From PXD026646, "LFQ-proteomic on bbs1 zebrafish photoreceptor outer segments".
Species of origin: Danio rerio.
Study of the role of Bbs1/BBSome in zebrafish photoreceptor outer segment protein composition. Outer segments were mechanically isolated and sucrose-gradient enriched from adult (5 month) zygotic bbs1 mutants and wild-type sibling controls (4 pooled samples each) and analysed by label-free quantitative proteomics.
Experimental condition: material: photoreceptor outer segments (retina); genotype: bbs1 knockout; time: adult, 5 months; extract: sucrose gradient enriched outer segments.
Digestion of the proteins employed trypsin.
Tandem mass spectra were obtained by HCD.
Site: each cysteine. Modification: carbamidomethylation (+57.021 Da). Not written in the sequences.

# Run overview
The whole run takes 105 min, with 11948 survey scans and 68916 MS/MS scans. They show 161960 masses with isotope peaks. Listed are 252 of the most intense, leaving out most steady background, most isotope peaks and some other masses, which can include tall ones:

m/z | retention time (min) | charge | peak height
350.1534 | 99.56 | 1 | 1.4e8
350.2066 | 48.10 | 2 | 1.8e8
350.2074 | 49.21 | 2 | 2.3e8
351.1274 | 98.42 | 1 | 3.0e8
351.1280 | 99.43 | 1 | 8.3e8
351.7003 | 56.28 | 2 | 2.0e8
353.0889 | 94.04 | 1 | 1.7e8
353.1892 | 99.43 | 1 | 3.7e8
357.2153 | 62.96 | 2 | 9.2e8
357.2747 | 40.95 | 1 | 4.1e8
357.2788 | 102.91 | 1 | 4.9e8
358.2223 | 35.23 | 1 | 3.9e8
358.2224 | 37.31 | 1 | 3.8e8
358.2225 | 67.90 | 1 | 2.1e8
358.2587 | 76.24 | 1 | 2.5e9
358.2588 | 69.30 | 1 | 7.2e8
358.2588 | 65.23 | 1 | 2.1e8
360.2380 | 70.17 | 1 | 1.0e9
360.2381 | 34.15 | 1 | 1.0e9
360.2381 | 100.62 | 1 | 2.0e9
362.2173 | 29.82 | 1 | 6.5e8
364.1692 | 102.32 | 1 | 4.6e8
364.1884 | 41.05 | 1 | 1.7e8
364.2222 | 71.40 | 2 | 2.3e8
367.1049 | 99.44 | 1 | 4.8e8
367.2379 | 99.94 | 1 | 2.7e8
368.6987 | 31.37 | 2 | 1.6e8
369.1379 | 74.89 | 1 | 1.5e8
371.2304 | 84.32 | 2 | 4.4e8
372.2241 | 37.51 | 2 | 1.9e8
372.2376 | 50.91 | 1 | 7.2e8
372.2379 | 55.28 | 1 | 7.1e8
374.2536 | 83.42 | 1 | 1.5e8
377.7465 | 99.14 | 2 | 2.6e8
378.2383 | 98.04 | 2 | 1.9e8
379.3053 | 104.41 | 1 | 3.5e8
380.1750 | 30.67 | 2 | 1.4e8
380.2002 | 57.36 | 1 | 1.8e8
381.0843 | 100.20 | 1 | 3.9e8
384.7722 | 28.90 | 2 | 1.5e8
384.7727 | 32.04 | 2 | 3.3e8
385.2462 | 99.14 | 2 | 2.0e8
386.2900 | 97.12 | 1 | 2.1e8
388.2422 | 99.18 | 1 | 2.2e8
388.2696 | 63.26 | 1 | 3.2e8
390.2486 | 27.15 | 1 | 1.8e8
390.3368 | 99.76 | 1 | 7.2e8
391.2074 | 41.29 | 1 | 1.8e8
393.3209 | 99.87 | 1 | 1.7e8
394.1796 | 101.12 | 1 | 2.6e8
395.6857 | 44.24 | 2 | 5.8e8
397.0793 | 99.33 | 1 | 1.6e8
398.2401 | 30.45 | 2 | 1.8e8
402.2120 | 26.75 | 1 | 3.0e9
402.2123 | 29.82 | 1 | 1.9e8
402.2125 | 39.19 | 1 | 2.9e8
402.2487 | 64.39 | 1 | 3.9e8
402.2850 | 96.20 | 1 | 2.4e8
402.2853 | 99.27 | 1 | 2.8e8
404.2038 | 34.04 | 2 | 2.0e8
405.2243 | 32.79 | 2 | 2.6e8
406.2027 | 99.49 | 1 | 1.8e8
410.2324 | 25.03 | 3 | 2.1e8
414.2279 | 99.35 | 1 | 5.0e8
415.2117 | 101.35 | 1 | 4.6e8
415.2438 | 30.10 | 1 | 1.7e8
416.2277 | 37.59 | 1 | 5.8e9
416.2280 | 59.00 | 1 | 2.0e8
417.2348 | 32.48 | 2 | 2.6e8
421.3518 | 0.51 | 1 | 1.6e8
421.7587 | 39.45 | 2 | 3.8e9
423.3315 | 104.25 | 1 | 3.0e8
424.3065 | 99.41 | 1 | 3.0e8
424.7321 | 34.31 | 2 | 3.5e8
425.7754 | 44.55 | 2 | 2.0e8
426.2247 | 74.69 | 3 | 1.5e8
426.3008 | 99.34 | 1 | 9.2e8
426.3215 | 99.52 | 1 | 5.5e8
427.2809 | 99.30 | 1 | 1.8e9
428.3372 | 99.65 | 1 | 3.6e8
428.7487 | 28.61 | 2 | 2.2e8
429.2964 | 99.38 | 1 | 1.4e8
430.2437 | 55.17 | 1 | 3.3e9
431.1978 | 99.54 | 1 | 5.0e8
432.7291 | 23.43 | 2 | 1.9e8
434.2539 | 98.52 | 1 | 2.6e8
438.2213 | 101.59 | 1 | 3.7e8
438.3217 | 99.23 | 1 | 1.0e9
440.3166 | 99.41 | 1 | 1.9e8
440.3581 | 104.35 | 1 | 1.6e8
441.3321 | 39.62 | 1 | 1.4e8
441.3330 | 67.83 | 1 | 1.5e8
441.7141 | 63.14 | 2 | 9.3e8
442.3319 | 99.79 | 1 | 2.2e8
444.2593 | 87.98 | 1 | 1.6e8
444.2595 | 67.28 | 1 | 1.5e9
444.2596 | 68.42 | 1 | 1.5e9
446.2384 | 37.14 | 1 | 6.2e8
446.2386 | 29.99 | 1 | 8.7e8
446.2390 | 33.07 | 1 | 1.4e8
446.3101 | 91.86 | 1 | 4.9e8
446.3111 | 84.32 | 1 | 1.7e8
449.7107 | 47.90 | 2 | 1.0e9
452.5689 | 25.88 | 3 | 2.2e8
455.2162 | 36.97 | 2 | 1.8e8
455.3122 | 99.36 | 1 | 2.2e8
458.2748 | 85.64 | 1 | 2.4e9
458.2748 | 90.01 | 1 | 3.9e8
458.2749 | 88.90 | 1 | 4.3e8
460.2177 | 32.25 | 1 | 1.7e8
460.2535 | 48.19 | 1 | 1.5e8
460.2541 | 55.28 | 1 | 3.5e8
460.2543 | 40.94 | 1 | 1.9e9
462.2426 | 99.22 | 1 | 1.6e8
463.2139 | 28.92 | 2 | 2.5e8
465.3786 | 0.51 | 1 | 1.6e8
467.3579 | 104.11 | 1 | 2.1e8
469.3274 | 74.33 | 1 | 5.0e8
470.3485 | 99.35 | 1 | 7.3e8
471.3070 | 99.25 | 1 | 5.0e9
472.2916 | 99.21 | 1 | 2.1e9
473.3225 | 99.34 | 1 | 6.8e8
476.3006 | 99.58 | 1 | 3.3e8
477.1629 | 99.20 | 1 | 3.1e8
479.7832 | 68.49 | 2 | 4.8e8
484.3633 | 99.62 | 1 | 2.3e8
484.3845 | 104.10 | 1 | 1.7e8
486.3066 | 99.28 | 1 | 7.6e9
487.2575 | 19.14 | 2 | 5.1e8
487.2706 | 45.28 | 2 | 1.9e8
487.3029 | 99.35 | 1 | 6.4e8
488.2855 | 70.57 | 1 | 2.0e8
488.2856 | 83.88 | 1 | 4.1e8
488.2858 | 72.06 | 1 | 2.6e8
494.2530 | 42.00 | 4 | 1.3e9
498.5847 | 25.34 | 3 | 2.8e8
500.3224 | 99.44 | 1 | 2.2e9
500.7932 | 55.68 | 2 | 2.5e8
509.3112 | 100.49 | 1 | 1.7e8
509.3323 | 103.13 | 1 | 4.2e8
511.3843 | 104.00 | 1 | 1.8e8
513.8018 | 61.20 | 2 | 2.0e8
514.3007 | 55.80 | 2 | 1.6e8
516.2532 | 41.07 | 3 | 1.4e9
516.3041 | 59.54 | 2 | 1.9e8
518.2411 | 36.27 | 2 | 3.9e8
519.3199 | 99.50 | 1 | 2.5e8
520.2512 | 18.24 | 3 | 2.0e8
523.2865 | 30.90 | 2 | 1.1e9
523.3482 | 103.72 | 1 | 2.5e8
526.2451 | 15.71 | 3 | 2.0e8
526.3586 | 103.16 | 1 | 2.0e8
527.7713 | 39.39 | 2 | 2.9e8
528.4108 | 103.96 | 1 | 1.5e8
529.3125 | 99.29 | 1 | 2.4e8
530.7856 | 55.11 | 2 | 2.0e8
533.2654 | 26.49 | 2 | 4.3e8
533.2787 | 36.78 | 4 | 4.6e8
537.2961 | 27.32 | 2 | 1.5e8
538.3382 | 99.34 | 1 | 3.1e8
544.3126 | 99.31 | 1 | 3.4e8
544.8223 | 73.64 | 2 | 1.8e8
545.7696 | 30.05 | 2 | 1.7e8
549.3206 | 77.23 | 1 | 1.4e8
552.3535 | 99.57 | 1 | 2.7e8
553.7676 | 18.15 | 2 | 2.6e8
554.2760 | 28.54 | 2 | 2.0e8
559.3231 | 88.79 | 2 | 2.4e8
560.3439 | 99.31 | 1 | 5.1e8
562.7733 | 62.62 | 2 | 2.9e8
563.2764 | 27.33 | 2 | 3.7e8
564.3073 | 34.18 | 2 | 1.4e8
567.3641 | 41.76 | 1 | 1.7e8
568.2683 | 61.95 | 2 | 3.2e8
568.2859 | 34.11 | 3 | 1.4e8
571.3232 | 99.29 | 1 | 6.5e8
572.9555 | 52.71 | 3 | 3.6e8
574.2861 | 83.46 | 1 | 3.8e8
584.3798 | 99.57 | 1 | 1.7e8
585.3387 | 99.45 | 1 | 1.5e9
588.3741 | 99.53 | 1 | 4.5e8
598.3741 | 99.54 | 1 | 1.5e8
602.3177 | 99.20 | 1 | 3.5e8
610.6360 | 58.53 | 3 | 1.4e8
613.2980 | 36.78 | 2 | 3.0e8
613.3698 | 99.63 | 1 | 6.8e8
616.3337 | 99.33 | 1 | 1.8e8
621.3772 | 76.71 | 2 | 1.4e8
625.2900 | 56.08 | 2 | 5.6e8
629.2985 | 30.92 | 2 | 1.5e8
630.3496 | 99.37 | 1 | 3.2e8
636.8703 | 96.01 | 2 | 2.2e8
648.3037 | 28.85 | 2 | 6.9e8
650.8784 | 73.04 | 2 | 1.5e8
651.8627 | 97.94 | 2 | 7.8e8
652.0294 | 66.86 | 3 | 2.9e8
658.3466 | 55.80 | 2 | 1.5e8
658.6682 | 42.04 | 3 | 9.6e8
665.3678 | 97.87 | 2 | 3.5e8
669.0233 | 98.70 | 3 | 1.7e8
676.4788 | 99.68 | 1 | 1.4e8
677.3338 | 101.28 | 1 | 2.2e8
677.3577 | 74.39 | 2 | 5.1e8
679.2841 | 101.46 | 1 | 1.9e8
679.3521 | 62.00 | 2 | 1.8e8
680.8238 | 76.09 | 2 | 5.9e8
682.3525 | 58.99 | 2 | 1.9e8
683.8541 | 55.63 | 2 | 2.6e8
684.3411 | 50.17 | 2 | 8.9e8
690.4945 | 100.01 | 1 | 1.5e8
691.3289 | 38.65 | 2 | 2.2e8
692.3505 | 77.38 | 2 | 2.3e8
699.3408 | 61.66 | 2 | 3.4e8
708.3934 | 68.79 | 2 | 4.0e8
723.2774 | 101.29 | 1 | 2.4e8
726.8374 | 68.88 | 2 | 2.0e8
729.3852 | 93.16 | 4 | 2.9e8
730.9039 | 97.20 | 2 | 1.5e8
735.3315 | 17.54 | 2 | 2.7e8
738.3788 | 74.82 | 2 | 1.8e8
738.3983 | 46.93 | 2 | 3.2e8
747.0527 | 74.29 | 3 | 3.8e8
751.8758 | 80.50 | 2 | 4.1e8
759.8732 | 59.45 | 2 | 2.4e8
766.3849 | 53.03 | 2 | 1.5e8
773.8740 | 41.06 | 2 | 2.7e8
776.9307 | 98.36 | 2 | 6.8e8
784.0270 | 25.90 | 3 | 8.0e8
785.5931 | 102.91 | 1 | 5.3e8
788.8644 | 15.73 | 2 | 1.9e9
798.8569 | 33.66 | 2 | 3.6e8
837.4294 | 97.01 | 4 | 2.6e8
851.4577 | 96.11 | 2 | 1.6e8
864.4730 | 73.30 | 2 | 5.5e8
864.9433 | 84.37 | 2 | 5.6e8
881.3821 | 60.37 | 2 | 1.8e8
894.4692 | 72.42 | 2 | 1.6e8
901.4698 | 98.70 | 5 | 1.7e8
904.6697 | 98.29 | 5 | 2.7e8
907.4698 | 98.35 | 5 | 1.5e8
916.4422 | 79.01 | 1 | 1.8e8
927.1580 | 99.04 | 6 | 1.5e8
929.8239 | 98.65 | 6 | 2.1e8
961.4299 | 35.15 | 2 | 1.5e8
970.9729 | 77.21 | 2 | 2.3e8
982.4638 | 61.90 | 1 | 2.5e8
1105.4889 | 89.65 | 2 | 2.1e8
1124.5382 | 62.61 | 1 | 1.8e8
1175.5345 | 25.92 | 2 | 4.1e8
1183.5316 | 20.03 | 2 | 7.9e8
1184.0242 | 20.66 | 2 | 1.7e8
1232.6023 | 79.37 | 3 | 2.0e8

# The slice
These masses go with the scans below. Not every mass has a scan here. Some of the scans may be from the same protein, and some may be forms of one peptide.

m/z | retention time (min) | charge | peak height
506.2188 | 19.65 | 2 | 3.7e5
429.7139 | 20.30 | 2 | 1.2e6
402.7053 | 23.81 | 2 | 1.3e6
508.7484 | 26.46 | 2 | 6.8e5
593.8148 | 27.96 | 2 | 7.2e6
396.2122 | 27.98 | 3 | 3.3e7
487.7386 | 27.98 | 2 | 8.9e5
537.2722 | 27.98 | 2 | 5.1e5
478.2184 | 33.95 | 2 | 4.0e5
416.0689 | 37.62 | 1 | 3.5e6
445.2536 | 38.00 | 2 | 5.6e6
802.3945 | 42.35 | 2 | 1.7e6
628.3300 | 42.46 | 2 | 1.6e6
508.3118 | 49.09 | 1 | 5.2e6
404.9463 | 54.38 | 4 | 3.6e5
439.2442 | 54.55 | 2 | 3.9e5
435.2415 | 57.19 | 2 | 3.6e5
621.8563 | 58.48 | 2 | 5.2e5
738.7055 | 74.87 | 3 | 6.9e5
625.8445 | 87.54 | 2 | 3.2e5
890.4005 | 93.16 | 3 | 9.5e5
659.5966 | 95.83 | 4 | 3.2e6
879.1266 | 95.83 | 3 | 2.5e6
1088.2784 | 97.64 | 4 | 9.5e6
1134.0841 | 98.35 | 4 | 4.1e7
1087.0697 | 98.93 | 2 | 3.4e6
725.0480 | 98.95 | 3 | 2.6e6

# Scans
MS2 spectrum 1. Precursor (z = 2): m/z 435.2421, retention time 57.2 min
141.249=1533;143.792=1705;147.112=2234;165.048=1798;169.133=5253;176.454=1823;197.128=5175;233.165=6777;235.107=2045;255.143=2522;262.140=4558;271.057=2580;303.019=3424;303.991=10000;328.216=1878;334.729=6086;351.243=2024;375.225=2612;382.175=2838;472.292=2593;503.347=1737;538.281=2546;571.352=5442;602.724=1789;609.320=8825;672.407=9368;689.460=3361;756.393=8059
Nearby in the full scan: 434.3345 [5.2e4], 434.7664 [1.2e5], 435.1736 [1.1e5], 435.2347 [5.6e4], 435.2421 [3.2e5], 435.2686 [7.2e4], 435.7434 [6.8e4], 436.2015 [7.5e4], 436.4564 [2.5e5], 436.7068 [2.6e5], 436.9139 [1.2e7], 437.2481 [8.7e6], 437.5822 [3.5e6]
Peak identities: 147.112: y1, 262.140: y2, 375.225: y3, 538.281: y4, 609.320: y5, 756.393: y6, 233.165: a2, 382.175: FAY internal
First choice: IFAYLDK (99%)

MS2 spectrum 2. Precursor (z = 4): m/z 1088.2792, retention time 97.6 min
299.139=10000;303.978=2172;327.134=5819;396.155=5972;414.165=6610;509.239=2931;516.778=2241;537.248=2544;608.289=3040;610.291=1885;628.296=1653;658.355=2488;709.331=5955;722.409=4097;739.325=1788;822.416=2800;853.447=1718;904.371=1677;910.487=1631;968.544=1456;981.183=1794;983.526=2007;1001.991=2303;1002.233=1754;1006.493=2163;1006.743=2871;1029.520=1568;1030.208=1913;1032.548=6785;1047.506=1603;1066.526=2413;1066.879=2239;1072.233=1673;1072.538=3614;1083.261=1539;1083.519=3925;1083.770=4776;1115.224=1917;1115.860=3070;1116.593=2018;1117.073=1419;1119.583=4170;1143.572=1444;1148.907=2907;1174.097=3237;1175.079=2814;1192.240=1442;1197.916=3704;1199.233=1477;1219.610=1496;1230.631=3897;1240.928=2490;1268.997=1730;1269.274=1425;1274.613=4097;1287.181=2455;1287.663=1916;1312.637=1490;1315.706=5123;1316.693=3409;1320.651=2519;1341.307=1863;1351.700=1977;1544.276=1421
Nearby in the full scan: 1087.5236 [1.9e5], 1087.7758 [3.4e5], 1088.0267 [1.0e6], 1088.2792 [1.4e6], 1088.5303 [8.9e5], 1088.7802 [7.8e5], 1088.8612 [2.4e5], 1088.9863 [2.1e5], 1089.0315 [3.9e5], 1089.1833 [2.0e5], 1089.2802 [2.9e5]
Peak identities: none
First choice: no peptide assigned

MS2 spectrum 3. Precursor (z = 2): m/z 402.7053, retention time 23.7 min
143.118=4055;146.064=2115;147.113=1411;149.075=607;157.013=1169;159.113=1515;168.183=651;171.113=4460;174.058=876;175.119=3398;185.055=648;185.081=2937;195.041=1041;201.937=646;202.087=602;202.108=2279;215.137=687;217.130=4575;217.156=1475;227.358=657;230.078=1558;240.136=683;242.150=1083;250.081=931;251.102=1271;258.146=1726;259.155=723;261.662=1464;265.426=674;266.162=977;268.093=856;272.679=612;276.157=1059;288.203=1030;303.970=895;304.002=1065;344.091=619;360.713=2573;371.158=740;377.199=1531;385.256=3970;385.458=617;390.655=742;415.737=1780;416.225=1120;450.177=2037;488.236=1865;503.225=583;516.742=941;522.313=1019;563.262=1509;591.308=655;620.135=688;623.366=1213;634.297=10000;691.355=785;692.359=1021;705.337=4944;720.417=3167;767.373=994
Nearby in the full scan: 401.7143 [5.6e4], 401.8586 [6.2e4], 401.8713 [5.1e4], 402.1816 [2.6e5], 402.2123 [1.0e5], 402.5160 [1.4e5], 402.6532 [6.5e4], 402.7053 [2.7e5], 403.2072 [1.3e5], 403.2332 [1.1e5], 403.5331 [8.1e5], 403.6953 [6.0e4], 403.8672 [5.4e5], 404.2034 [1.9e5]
Peak identities: 175.119: y1, 288.203: y2, 563.262: y4, 634.297: y5, 171.113: b2, 242.150: b3, 143.118: a2
First choice: GLADCLR (65%); anything else (35%)

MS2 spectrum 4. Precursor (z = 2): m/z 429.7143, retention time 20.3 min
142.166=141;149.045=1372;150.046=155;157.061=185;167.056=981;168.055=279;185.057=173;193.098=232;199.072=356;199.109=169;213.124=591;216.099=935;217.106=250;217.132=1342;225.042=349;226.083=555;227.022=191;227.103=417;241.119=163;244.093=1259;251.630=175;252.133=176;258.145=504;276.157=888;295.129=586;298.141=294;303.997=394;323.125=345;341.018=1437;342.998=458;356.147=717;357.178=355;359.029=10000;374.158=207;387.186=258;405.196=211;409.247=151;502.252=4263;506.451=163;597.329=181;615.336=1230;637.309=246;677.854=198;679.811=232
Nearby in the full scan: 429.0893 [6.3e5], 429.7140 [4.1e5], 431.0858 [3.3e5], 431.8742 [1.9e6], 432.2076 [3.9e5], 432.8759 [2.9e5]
Peak identities: 276.157: y2, 405.196: y3, 502.252: y4, 251.630: y4++, 615.336: y5, 244.093: b2, 357.178: b3, 258.145: y2-H2O, 387.186: y3-H2O, 597.329: y5-H2O, 226.083: b2-H2O, 216.099: a2, 356.147: PEE internal
First choice: NEIPEEK (95%)

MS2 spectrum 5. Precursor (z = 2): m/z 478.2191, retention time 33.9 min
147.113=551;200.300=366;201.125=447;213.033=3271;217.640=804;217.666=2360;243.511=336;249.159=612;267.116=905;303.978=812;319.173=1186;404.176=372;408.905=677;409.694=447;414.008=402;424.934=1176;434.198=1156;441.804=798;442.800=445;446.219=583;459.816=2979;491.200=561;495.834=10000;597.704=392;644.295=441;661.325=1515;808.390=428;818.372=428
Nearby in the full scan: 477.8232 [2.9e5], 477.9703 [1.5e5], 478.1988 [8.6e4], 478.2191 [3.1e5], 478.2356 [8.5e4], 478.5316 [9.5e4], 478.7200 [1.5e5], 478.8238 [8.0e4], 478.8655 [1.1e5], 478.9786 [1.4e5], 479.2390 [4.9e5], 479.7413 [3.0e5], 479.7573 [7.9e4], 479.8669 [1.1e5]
Peak identities: 319.173: y3, 434.198: y4, 661.325: y6, 808.390: y7, 644.295: y6-NH3, 267.116: a2, 446.219: prec-CH4SO++
First choice: M[+15.9949]FNIDSGR (90%)

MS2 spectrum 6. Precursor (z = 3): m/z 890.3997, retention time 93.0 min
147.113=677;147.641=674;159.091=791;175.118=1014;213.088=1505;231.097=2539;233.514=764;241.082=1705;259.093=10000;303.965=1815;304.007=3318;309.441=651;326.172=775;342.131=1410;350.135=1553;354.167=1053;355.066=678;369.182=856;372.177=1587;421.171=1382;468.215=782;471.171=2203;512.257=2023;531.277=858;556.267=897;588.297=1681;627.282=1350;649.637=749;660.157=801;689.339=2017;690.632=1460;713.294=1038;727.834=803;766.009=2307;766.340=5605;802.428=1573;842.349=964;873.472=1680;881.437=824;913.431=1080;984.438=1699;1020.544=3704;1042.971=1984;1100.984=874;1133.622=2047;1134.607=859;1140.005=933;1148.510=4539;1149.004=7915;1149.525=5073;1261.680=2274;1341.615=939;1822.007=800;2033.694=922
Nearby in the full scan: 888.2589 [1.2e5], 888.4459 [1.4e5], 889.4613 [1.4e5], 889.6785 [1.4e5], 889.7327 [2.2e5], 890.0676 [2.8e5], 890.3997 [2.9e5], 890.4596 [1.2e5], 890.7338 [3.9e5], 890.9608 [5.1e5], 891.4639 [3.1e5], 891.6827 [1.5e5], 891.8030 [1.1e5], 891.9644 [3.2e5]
Peak identities: 175.118: y1, 512.257: y4, 627.282: y5, 984.438: y8, 1341.615: y11, 727.834: y12++, 913.431: y15++, 1148.510: y19++, 766.009: y19+++, 259.093: b2, 372.177: b3, 713.294: b6, 842.349: b7, 1140.005: y19-NH3++, 241.082: b2-H2O, 354.167: b3-H2O, 231.097: a2, 326.172: IPD internal, 342.131: PDE internal, 471.171: PDEE internal, 766.340: y19+++ M+1, 1149.004: y19++ M+1
First choice: EEIPDEELEELEDLDEIDHAER with an M+2 precursor (90%)

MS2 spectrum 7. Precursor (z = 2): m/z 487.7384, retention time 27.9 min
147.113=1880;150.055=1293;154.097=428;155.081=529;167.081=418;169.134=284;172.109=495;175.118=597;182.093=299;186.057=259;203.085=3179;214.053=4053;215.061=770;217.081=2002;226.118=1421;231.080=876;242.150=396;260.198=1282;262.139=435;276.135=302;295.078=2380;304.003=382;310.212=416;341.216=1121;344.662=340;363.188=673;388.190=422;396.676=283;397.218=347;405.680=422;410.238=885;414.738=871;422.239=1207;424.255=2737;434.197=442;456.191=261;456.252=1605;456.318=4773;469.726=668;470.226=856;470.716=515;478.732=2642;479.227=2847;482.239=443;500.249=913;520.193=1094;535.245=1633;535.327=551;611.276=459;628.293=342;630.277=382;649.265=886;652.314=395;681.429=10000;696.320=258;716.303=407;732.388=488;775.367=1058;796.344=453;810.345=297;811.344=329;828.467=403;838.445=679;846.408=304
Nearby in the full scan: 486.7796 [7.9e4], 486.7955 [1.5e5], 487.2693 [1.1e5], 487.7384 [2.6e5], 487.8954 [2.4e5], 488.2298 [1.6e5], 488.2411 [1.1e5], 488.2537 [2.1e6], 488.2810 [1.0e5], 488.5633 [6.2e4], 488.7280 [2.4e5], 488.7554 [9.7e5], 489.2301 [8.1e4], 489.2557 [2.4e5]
Peak identities: 147.113: y1, 262.139: y2, 363.188: y3, 500.249: y4, 628.293: y5, 775.367: y6, 388.190: y6++, 846.408: y7, 482.239: y4-H2O, 611.276: y5-NH3, 182.093: b2-H2O, 696.320: b6-NH3, 810.345: b7-H2O, 811.344: b7-NH3, 405.680: b7-H2O++, 172.109: a2, 478.732: prec-H2O++, 479.227: prec-NH3++
First choice: QAFQHTDK (99%)

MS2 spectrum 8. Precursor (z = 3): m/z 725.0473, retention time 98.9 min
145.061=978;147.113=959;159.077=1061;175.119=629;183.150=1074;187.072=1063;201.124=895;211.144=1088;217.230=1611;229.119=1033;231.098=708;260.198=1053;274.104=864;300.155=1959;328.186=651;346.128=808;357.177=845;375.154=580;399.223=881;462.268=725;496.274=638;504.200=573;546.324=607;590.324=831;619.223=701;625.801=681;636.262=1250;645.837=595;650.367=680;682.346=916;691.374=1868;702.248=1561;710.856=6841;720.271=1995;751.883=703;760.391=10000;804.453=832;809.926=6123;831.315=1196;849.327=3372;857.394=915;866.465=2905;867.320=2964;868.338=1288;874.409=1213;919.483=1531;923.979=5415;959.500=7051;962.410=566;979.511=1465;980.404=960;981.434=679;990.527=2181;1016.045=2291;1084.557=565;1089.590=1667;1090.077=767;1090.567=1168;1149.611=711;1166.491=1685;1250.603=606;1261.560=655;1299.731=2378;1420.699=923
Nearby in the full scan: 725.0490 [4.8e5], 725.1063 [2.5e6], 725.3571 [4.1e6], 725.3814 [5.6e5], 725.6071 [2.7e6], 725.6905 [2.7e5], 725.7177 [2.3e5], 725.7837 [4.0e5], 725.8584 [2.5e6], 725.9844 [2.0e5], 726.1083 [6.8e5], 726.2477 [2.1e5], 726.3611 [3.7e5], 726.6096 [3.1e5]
Peak identities: 175.119: y1, 462.268: y4, 590.324: y5, 691.374: y6, 804.453: y7, 919.483: y8, 990.527: y9, 1089.590: y10, 1299.731: y12, 650.367: y12++, 874.409: b9, 1084.557: b11
First choice: QGGLGSM[+15.9949]NIPLVADLTQSISR (90%)

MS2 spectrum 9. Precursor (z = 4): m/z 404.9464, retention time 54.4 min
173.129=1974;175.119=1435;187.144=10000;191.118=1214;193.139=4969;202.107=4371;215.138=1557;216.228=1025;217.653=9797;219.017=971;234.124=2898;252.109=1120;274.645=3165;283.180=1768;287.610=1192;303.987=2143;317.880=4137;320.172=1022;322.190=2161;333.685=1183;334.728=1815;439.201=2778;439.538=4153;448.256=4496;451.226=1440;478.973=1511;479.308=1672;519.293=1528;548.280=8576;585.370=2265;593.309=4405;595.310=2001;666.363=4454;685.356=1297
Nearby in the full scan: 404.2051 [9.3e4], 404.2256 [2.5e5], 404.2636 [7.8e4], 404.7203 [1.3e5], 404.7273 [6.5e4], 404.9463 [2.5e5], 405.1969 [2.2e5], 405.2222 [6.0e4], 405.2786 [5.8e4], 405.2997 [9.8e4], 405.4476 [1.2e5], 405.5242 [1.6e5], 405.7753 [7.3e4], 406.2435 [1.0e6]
Peak identities: 175.119: y1, 322.190: y2, 451.226: y3, 548.280: y4, 274.645: y4++, 439.201: y10+++, 439.538: y10+++ M+1
First choice: TSIHNFMTHPEFR (90%)

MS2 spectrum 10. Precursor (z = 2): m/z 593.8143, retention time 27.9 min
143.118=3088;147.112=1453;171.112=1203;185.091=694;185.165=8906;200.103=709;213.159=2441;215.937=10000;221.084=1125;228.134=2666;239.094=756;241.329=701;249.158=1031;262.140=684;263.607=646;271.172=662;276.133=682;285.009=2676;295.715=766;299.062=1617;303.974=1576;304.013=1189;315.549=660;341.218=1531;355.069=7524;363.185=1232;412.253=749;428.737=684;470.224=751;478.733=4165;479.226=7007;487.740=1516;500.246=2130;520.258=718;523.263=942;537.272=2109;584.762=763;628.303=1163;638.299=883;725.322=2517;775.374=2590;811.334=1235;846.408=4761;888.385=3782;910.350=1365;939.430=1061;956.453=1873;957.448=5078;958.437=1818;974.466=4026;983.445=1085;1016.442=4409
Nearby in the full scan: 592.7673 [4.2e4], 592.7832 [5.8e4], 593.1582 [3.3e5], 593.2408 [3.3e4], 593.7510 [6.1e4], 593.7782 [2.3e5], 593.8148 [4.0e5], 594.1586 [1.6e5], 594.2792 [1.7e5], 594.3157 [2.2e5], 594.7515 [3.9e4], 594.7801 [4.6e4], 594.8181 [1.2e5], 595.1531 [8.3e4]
Compared with scan 7, the neutral mass is about 212.15 Da heavier. The two peak together, so the shorter may have broken off the longer in the ion source. The peaks in common include scan 7's y1, y2, y3, y4, y5, y6 and y7.
Peak identities: 147.112: y1, 262.140: y2, 363.185: y3, 500.246: y4, 628.303: y5, 775.374: y6, 846.408: y7, 974.466: y8, 487.740: y8++, 537.272: y9++, 213.159: b2, 341.218: b3, 412.253: b4, 956.453: y8-H2O, 957.448: y8-NH3, 478.733: y8-H2O++, 479.226: y8-NH3++, 185.165: a2, 200.103: QA internal, 228.134: VQ internal, 276.133: FQ internal
First choice: LVQAFQHTDK (99%)

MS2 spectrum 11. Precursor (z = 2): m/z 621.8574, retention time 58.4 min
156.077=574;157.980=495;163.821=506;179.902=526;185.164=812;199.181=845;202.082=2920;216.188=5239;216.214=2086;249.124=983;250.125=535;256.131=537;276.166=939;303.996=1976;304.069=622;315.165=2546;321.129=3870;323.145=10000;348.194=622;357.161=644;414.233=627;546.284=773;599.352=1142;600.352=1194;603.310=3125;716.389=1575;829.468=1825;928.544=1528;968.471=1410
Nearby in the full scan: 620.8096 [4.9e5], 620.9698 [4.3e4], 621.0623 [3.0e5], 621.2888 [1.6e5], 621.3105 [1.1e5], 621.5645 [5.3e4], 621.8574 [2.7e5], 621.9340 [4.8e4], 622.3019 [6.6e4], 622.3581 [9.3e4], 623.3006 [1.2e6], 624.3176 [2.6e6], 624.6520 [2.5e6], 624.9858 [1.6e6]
Peak identities: 348.194: y4, 546.284: y6, 603.310: y7, 716.389: y8, 829.468: y9, 928.544: y10, 202.082: b2, 315.165: b3, 414.233: b4, 256.131: GPT internal
First choice: SNIVLLGPTGSGK (99%)

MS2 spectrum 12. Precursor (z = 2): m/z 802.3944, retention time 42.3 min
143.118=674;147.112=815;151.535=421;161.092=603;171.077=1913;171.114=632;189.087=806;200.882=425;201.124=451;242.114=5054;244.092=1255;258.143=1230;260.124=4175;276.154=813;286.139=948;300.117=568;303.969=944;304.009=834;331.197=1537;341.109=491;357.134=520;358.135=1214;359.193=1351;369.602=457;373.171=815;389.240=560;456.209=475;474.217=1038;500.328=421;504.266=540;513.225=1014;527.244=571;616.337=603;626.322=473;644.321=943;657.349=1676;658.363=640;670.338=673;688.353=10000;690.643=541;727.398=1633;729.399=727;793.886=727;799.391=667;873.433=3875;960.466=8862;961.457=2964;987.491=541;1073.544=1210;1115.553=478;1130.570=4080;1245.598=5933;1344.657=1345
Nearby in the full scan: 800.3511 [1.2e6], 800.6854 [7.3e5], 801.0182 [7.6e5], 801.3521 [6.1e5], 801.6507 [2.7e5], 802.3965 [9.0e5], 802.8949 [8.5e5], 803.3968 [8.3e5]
Peak identities: 147.112: y1, 276.154: y2, 389.240: y3, 504.266: y4, 688.353: y6, 873.433: y8, 960.466: y9, 1073.544: y10, 1130.570: y11, 1245.598: y12, 1344.657: y13, 189.087: b2, 260.124: b3, 359.193: b4, 474.217: b5, 644.321: b7, 258.143: y2-H2O, 670.338: y6-H2O, 799.391: y7-NH3, 171.077: b2-H2O, 242.114: b3-H2O, 456.209: b5-H2O, 513.225: b6-H2O, 626.322: b7-H2O, 161.092: a2, 331.197: a4, 793.886: prec-NH3++, 143.118: AV-CO internal, 171.114: AV internal, 201.124: LS internal, 286.139: AVD internal, 300.117: PSD internal, 373.171: SAVD internal
First choice: TSAVDGLSGQPSDIEK (99%)

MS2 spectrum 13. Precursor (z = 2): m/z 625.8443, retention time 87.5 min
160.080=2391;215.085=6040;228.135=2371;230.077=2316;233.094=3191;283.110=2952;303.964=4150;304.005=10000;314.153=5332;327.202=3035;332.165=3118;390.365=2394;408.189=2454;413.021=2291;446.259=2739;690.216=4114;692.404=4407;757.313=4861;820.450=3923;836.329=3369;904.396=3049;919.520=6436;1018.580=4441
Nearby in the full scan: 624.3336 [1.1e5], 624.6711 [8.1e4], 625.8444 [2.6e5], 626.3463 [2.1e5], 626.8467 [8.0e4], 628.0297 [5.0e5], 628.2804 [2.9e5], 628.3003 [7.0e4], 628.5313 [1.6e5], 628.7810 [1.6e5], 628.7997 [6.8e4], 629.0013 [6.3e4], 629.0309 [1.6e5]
Peak identities: 446.259: y4, 692.404: y6, 820.450: y7, 919.520: y8, 1018.580: y9, 233.094: b2, 332.165: b3, 215.085: b2-H2O, 314.153: b3-H2O, 228.135: VQ internal, 327.202: VVQ internal
First choice: MTVVQVFIADK (99%)

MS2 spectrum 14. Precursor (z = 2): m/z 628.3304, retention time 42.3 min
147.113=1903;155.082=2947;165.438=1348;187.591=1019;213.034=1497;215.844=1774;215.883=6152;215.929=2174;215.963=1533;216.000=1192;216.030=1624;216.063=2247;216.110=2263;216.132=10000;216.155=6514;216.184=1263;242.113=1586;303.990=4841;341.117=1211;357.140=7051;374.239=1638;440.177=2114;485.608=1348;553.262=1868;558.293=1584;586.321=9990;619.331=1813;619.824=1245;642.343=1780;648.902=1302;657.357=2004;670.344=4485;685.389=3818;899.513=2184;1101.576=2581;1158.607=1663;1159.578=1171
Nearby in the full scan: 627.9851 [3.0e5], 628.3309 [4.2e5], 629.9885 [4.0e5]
Peak identities: 147.113: y1, 374.239: y3, 586.321: y5, 685.389: y6, 899.513: y8, 1101.576: y10, 1158.607: y11, 155.082: b2, 242.113: b3, 357.140: b4, 670.344: b7, 440.177: b5-H2O, 553.262: b6-H2O, 642.343: a7, 619.331: prec-H2O++, 619.824: prec-NH3++
First choice: PGSDTIVPDVQK (99%)

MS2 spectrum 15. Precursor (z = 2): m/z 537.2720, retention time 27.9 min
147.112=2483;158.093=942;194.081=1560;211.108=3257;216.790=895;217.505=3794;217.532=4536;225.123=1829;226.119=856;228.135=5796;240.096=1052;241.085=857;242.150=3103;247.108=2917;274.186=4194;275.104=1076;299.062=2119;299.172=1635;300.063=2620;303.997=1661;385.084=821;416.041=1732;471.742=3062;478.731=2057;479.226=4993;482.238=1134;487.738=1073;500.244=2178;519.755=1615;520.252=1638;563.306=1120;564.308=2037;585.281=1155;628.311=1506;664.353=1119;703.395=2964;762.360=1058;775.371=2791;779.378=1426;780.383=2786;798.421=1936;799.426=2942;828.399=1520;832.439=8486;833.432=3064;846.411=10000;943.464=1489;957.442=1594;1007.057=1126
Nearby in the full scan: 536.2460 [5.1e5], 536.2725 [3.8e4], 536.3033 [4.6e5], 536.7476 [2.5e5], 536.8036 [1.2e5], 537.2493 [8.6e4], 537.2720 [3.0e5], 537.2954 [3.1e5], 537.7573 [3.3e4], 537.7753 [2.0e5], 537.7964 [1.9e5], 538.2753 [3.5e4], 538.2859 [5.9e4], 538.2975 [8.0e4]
Against scan 7, the neutral mass is about 99.07 Da heavier. The two peak together, so the shorter may have broken off the longer in the ion source. Recurring here: scan 7's y1, y4, y6 and y7.
Peak identities: 147.112: y1, 500.244: y4, 628.311: y5, 775.371: y6, 846.411: y7, 487.738: y8++, 228.135: b2, 299.172: b3, 482.238: y4-H2O, 828.399: y7-H2O, 957.442: y8-NH3, 478.731: y8-H2O++, 479.226: y8-NH3++, 211.108: b2-NH3
First choice: VQAFQHTDK (99%)

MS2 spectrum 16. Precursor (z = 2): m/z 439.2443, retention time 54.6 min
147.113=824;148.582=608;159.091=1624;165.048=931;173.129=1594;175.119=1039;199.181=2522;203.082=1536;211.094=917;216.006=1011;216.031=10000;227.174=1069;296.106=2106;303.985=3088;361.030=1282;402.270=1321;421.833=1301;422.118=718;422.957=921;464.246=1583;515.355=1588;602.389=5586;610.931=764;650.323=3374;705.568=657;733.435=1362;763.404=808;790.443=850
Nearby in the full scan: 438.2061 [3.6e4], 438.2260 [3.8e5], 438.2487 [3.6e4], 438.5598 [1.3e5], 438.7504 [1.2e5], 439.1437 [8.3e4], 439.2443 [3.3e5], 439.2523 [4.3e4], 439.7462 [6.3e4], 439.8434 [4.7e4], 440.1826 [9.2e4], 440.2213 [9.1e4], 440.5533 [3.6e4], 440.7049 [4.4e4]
Peak identities: 147.113: y1, 402.270: y4, 515.355: y5, 602.389: y6, 733.435: y7, 790.443: y8
First choice: SGMSLAALK (99%)

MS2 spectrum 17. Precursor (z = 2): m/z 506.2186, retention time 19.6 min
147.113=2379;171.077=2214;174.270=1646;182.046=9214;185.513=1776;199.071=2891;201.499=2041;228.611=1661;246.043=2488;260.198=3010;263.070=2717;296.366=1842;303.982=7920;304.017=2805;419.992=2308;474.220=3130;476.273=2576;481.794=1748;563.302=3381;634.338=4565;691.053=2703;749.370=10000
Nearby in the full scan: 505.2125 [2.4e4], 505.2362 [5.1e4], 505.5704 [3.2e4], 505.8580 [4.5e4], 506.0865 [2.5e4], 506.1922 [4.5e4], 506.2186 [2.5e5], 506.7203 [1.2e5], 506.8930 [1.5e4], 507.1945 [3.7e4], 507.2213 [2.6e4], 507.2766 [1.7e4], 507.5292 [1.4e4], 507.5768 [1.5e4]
Peak identities: 147.113: y1, 260.198: y2, 476.273: y4, 563.302: y5, 634.338: y6, 749.370: y7, 263.070: b2, 199.071: b2-CH4SO, 474.220: prec-CH4SO++
First choice: DM[+15.9949]DASSELK (99%)

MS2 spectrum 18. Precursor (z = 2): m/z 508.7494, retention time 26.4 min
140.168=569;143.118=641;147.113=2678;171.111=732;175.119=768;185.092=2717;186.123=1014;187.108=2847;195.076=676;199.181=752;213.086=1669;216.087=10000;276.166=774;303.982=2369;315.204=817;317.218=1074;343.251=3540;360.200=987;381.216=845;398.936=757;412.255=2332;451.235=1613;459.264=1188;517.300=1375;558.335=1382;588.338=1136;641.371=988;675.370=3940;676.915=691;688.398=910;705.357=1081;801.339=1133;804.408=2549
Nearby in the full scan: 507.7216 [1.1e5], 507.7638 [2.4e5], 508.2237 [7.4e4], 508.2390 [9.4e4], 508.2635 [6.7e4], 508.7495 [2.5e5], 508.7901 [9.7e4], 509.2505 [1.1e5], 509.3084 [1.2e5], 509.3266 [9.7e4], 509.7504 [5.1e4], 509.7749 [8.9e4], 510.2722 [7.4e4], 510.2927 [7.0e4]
Peak identities: 147.113: y1, 317.218: y3, 517.300: y5, 588.338: y6, 675.370: y7, 804.408: y8, 451.235: y9++, 213.086: b2, 195.076: b2-H2O, 185.092: a2
First choice: DPESAAEAVK (99%)

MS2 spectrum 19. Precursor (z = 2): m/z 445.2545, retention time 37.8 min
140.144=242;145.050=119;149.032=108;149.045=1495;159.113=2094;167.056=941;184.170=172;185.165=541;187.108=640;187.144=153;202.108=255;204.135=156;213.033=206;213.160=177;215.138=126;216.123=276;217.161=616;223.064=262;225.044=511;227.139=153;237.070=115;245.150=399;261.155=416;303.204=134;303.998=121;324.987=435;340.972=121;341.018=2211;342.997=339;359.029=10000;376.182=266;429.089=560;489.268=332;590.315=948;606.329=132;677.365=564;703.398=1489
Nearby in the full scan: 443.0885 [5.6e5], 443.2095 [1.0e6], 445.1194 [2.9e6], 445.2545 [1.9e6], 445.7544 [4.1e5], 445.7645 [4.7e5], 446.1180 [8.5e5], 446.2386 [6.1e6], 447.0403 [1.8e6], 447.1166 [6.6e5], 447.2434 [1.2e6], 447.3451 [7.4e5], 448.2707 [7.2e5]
Peak identities: 204.135: y2, 261.155: y3, 376.182: y4, 489.268: y5, 590.315: y6, 703.398: y7, 187.108: b2, 159.113: a2
First choice: SVITLDGGK (99%)

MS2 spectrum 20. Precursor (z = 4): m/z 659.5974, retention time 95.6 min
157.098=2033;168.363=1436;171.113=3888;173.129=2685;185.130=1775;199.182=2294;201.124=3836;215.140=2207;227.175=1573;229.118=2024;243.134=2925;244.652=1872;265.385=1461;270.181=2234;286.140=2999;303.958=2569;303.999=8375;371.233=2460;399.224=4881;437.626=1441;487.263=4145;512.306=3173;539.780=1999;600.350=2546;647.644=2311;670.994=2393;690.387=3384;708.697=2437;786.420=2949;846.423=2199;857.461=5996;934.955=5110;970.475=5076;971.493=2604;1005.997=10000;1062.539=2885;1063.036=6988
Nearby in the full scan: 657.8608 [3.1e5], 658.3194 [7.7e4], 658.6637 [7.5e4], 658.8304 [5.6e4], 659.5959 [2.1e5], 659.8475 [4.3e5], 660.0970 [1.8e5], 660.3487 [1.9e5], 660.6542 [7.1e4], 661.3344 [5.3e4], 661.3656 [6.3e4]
Peak identities: 487.263: y4, 600.350: y5, 786.420: y6, 857.461: y7, 934.955: y16++, 970.475: y17++, 1005.997: y18++, 670.994: y18+++, 1062.539: y19++, 708.697: y19+++, 171.113: b2, 270.181: b3, 399.224: b4, 512.306: b5, 157.098: GV internal, 185.130: IA internal, 199.182: LI-CO internal, 201.124: VE-CO internal, 215.140: EL-CO internal, 227.175: LI internal, 229.118: VE internal, 243.134: EL internal, 286.140: GVE internal, 1063.036: y19++ M+1
First choice: IGVELIAASTDSHFSHLAWINTPR (90%)

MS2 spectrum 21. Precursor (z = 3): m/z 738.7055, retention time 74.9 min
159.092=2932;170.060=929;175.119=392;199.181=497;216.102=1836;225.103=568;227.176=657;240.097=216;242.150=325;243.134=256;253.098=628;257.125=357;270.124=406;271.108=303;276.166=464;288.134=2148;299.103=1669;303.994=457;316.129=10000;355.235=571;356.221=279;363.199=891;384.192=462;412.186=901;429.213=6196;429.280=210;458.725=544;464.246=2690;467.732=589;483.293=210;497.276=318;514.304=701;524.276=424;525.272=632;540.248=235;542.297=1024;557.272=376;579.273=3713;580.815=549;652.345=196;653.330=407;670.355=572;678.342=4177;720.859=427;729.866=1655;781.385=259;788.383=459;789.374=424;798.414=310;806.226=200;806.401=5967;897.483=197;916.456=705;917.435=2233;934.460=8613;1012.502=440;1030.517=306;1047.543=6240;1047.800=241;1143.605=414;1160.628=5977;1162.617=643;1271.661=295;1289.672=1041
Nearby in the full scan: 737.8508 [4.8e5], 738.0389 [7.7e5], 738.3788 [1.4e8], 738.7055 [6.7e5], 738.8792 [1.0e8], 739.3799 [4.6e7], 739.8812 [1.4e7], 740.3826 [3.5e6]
Peak identities: none
First choice: no confident match
Some peaks fit a peptide that may have been co-isolated: WELLQQVDTSTR, 2+, precursor 738.38. Ions: 175.119: y1, 276.166: y2, 316.129: b2, 363.199: y3, 429.213: b3, 464.246: y4, 542.297: b4, 579.273: y5, 670.355: b5, 678.342: y6, 798.414: b6, 806.401: y7, 897.483: b7, 934.460: y8, 1047.543: y9, 1160.628: y10, 1289.672: y11

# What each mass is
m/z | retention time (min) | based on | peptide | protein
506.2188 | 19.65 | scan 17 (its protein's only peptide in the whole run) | DM[+15.9949]DASSELK | mmgt1 (rests on one peptide)
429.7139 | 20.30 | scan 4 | NEIPEEK | atp2b1a
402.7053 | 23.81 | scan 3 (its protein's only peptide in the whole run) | GLADCLR (uncertain) | trim46a, if the peptide is right (rests on one peptide)
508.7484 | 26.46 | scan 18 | DPESAAEAVK | clpxa
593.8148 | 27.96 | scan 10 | LVQAFQHTDK | prdx2
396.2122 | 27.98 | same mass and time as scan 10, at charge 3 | LVQAFQHTDK | prdx2
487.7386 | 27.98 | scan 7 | QAFQHTDK | prdx2
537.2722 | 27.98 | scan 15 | VQAFQHTDK | prdx2
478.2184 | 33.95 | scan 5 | M[+15.9949]FNIDSGR | atp2b1a
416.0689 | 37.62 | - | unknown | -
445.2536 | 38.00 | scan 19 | SVITLDGGK | fabp3
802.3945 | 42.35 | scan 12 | TSAVDGLSGQPSDIEK | atp2b1a
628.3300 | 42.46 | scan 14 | PGSDTIVPDVQK | prdx2
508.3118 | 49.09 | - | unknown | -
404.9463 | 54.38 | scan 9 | TSIHNFMTHPEFR | atp2b1a
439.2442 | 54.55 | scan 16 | SGMSLAALK | Histone H1 (A0A8M6Z7Z5)
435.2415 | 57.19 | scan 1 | IFAYLDK | clpxa
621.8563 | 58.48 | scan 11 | SNIVLLGPTGSGK | clpxa
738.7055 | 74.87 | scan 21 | unknown | -
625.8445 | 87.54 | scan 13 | MTVVQVFIADK | atp2b1a
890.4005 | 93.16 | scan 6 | EEIPDEELEELEDLDEIDHAER with an M+2 precursor | atp2b1a
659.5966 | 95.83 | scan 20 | IGVELIAASTDSHFSHLAWINTPR | prdx2
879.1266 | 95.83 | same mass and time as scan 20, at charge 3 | IGVELIAASTDSHFSHLAWINTPR | prdx2
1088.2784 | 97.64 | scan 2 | unknown | -
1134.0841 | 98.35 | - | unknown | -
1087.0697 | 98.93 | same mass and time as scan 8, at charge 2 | QGGLGSM[+15.9949]NIPLVADLTQSISR | prdx2
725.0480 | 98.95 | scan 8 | QGGLGSM[+15.9949]NIPLVADLTQSISR | prdx2

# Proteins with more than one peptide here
- Scans 1, 11 and 18: 3 peptides of ATP-dependent clpX-like chaperone, mitochondrial (clpxa, A0A8M9QBU1). These scans cover residues 138-147, 161-167 and 277-289 of its 624 residues.
- Scans 4, 5, 6, 9, 12 and 13: 6 peptides of Plasma membrane calcium-transporting ATPase 1 isoform X1 (atp2b1a, A0AC58J5Q6). These scans cover residues 60-75, 485-495, 565-571, 953-960, 1079-1100 and 1172-1184 of its 1257 residues.
- Scans 7, 8, 10, 14, 15 and 20: 6 peptides of Peroxiredoxin-1 (prdx2, Q6DGJ6). These scans cover residues 68-91, 93-113, 158-167 and 178-189 of its 197 residues.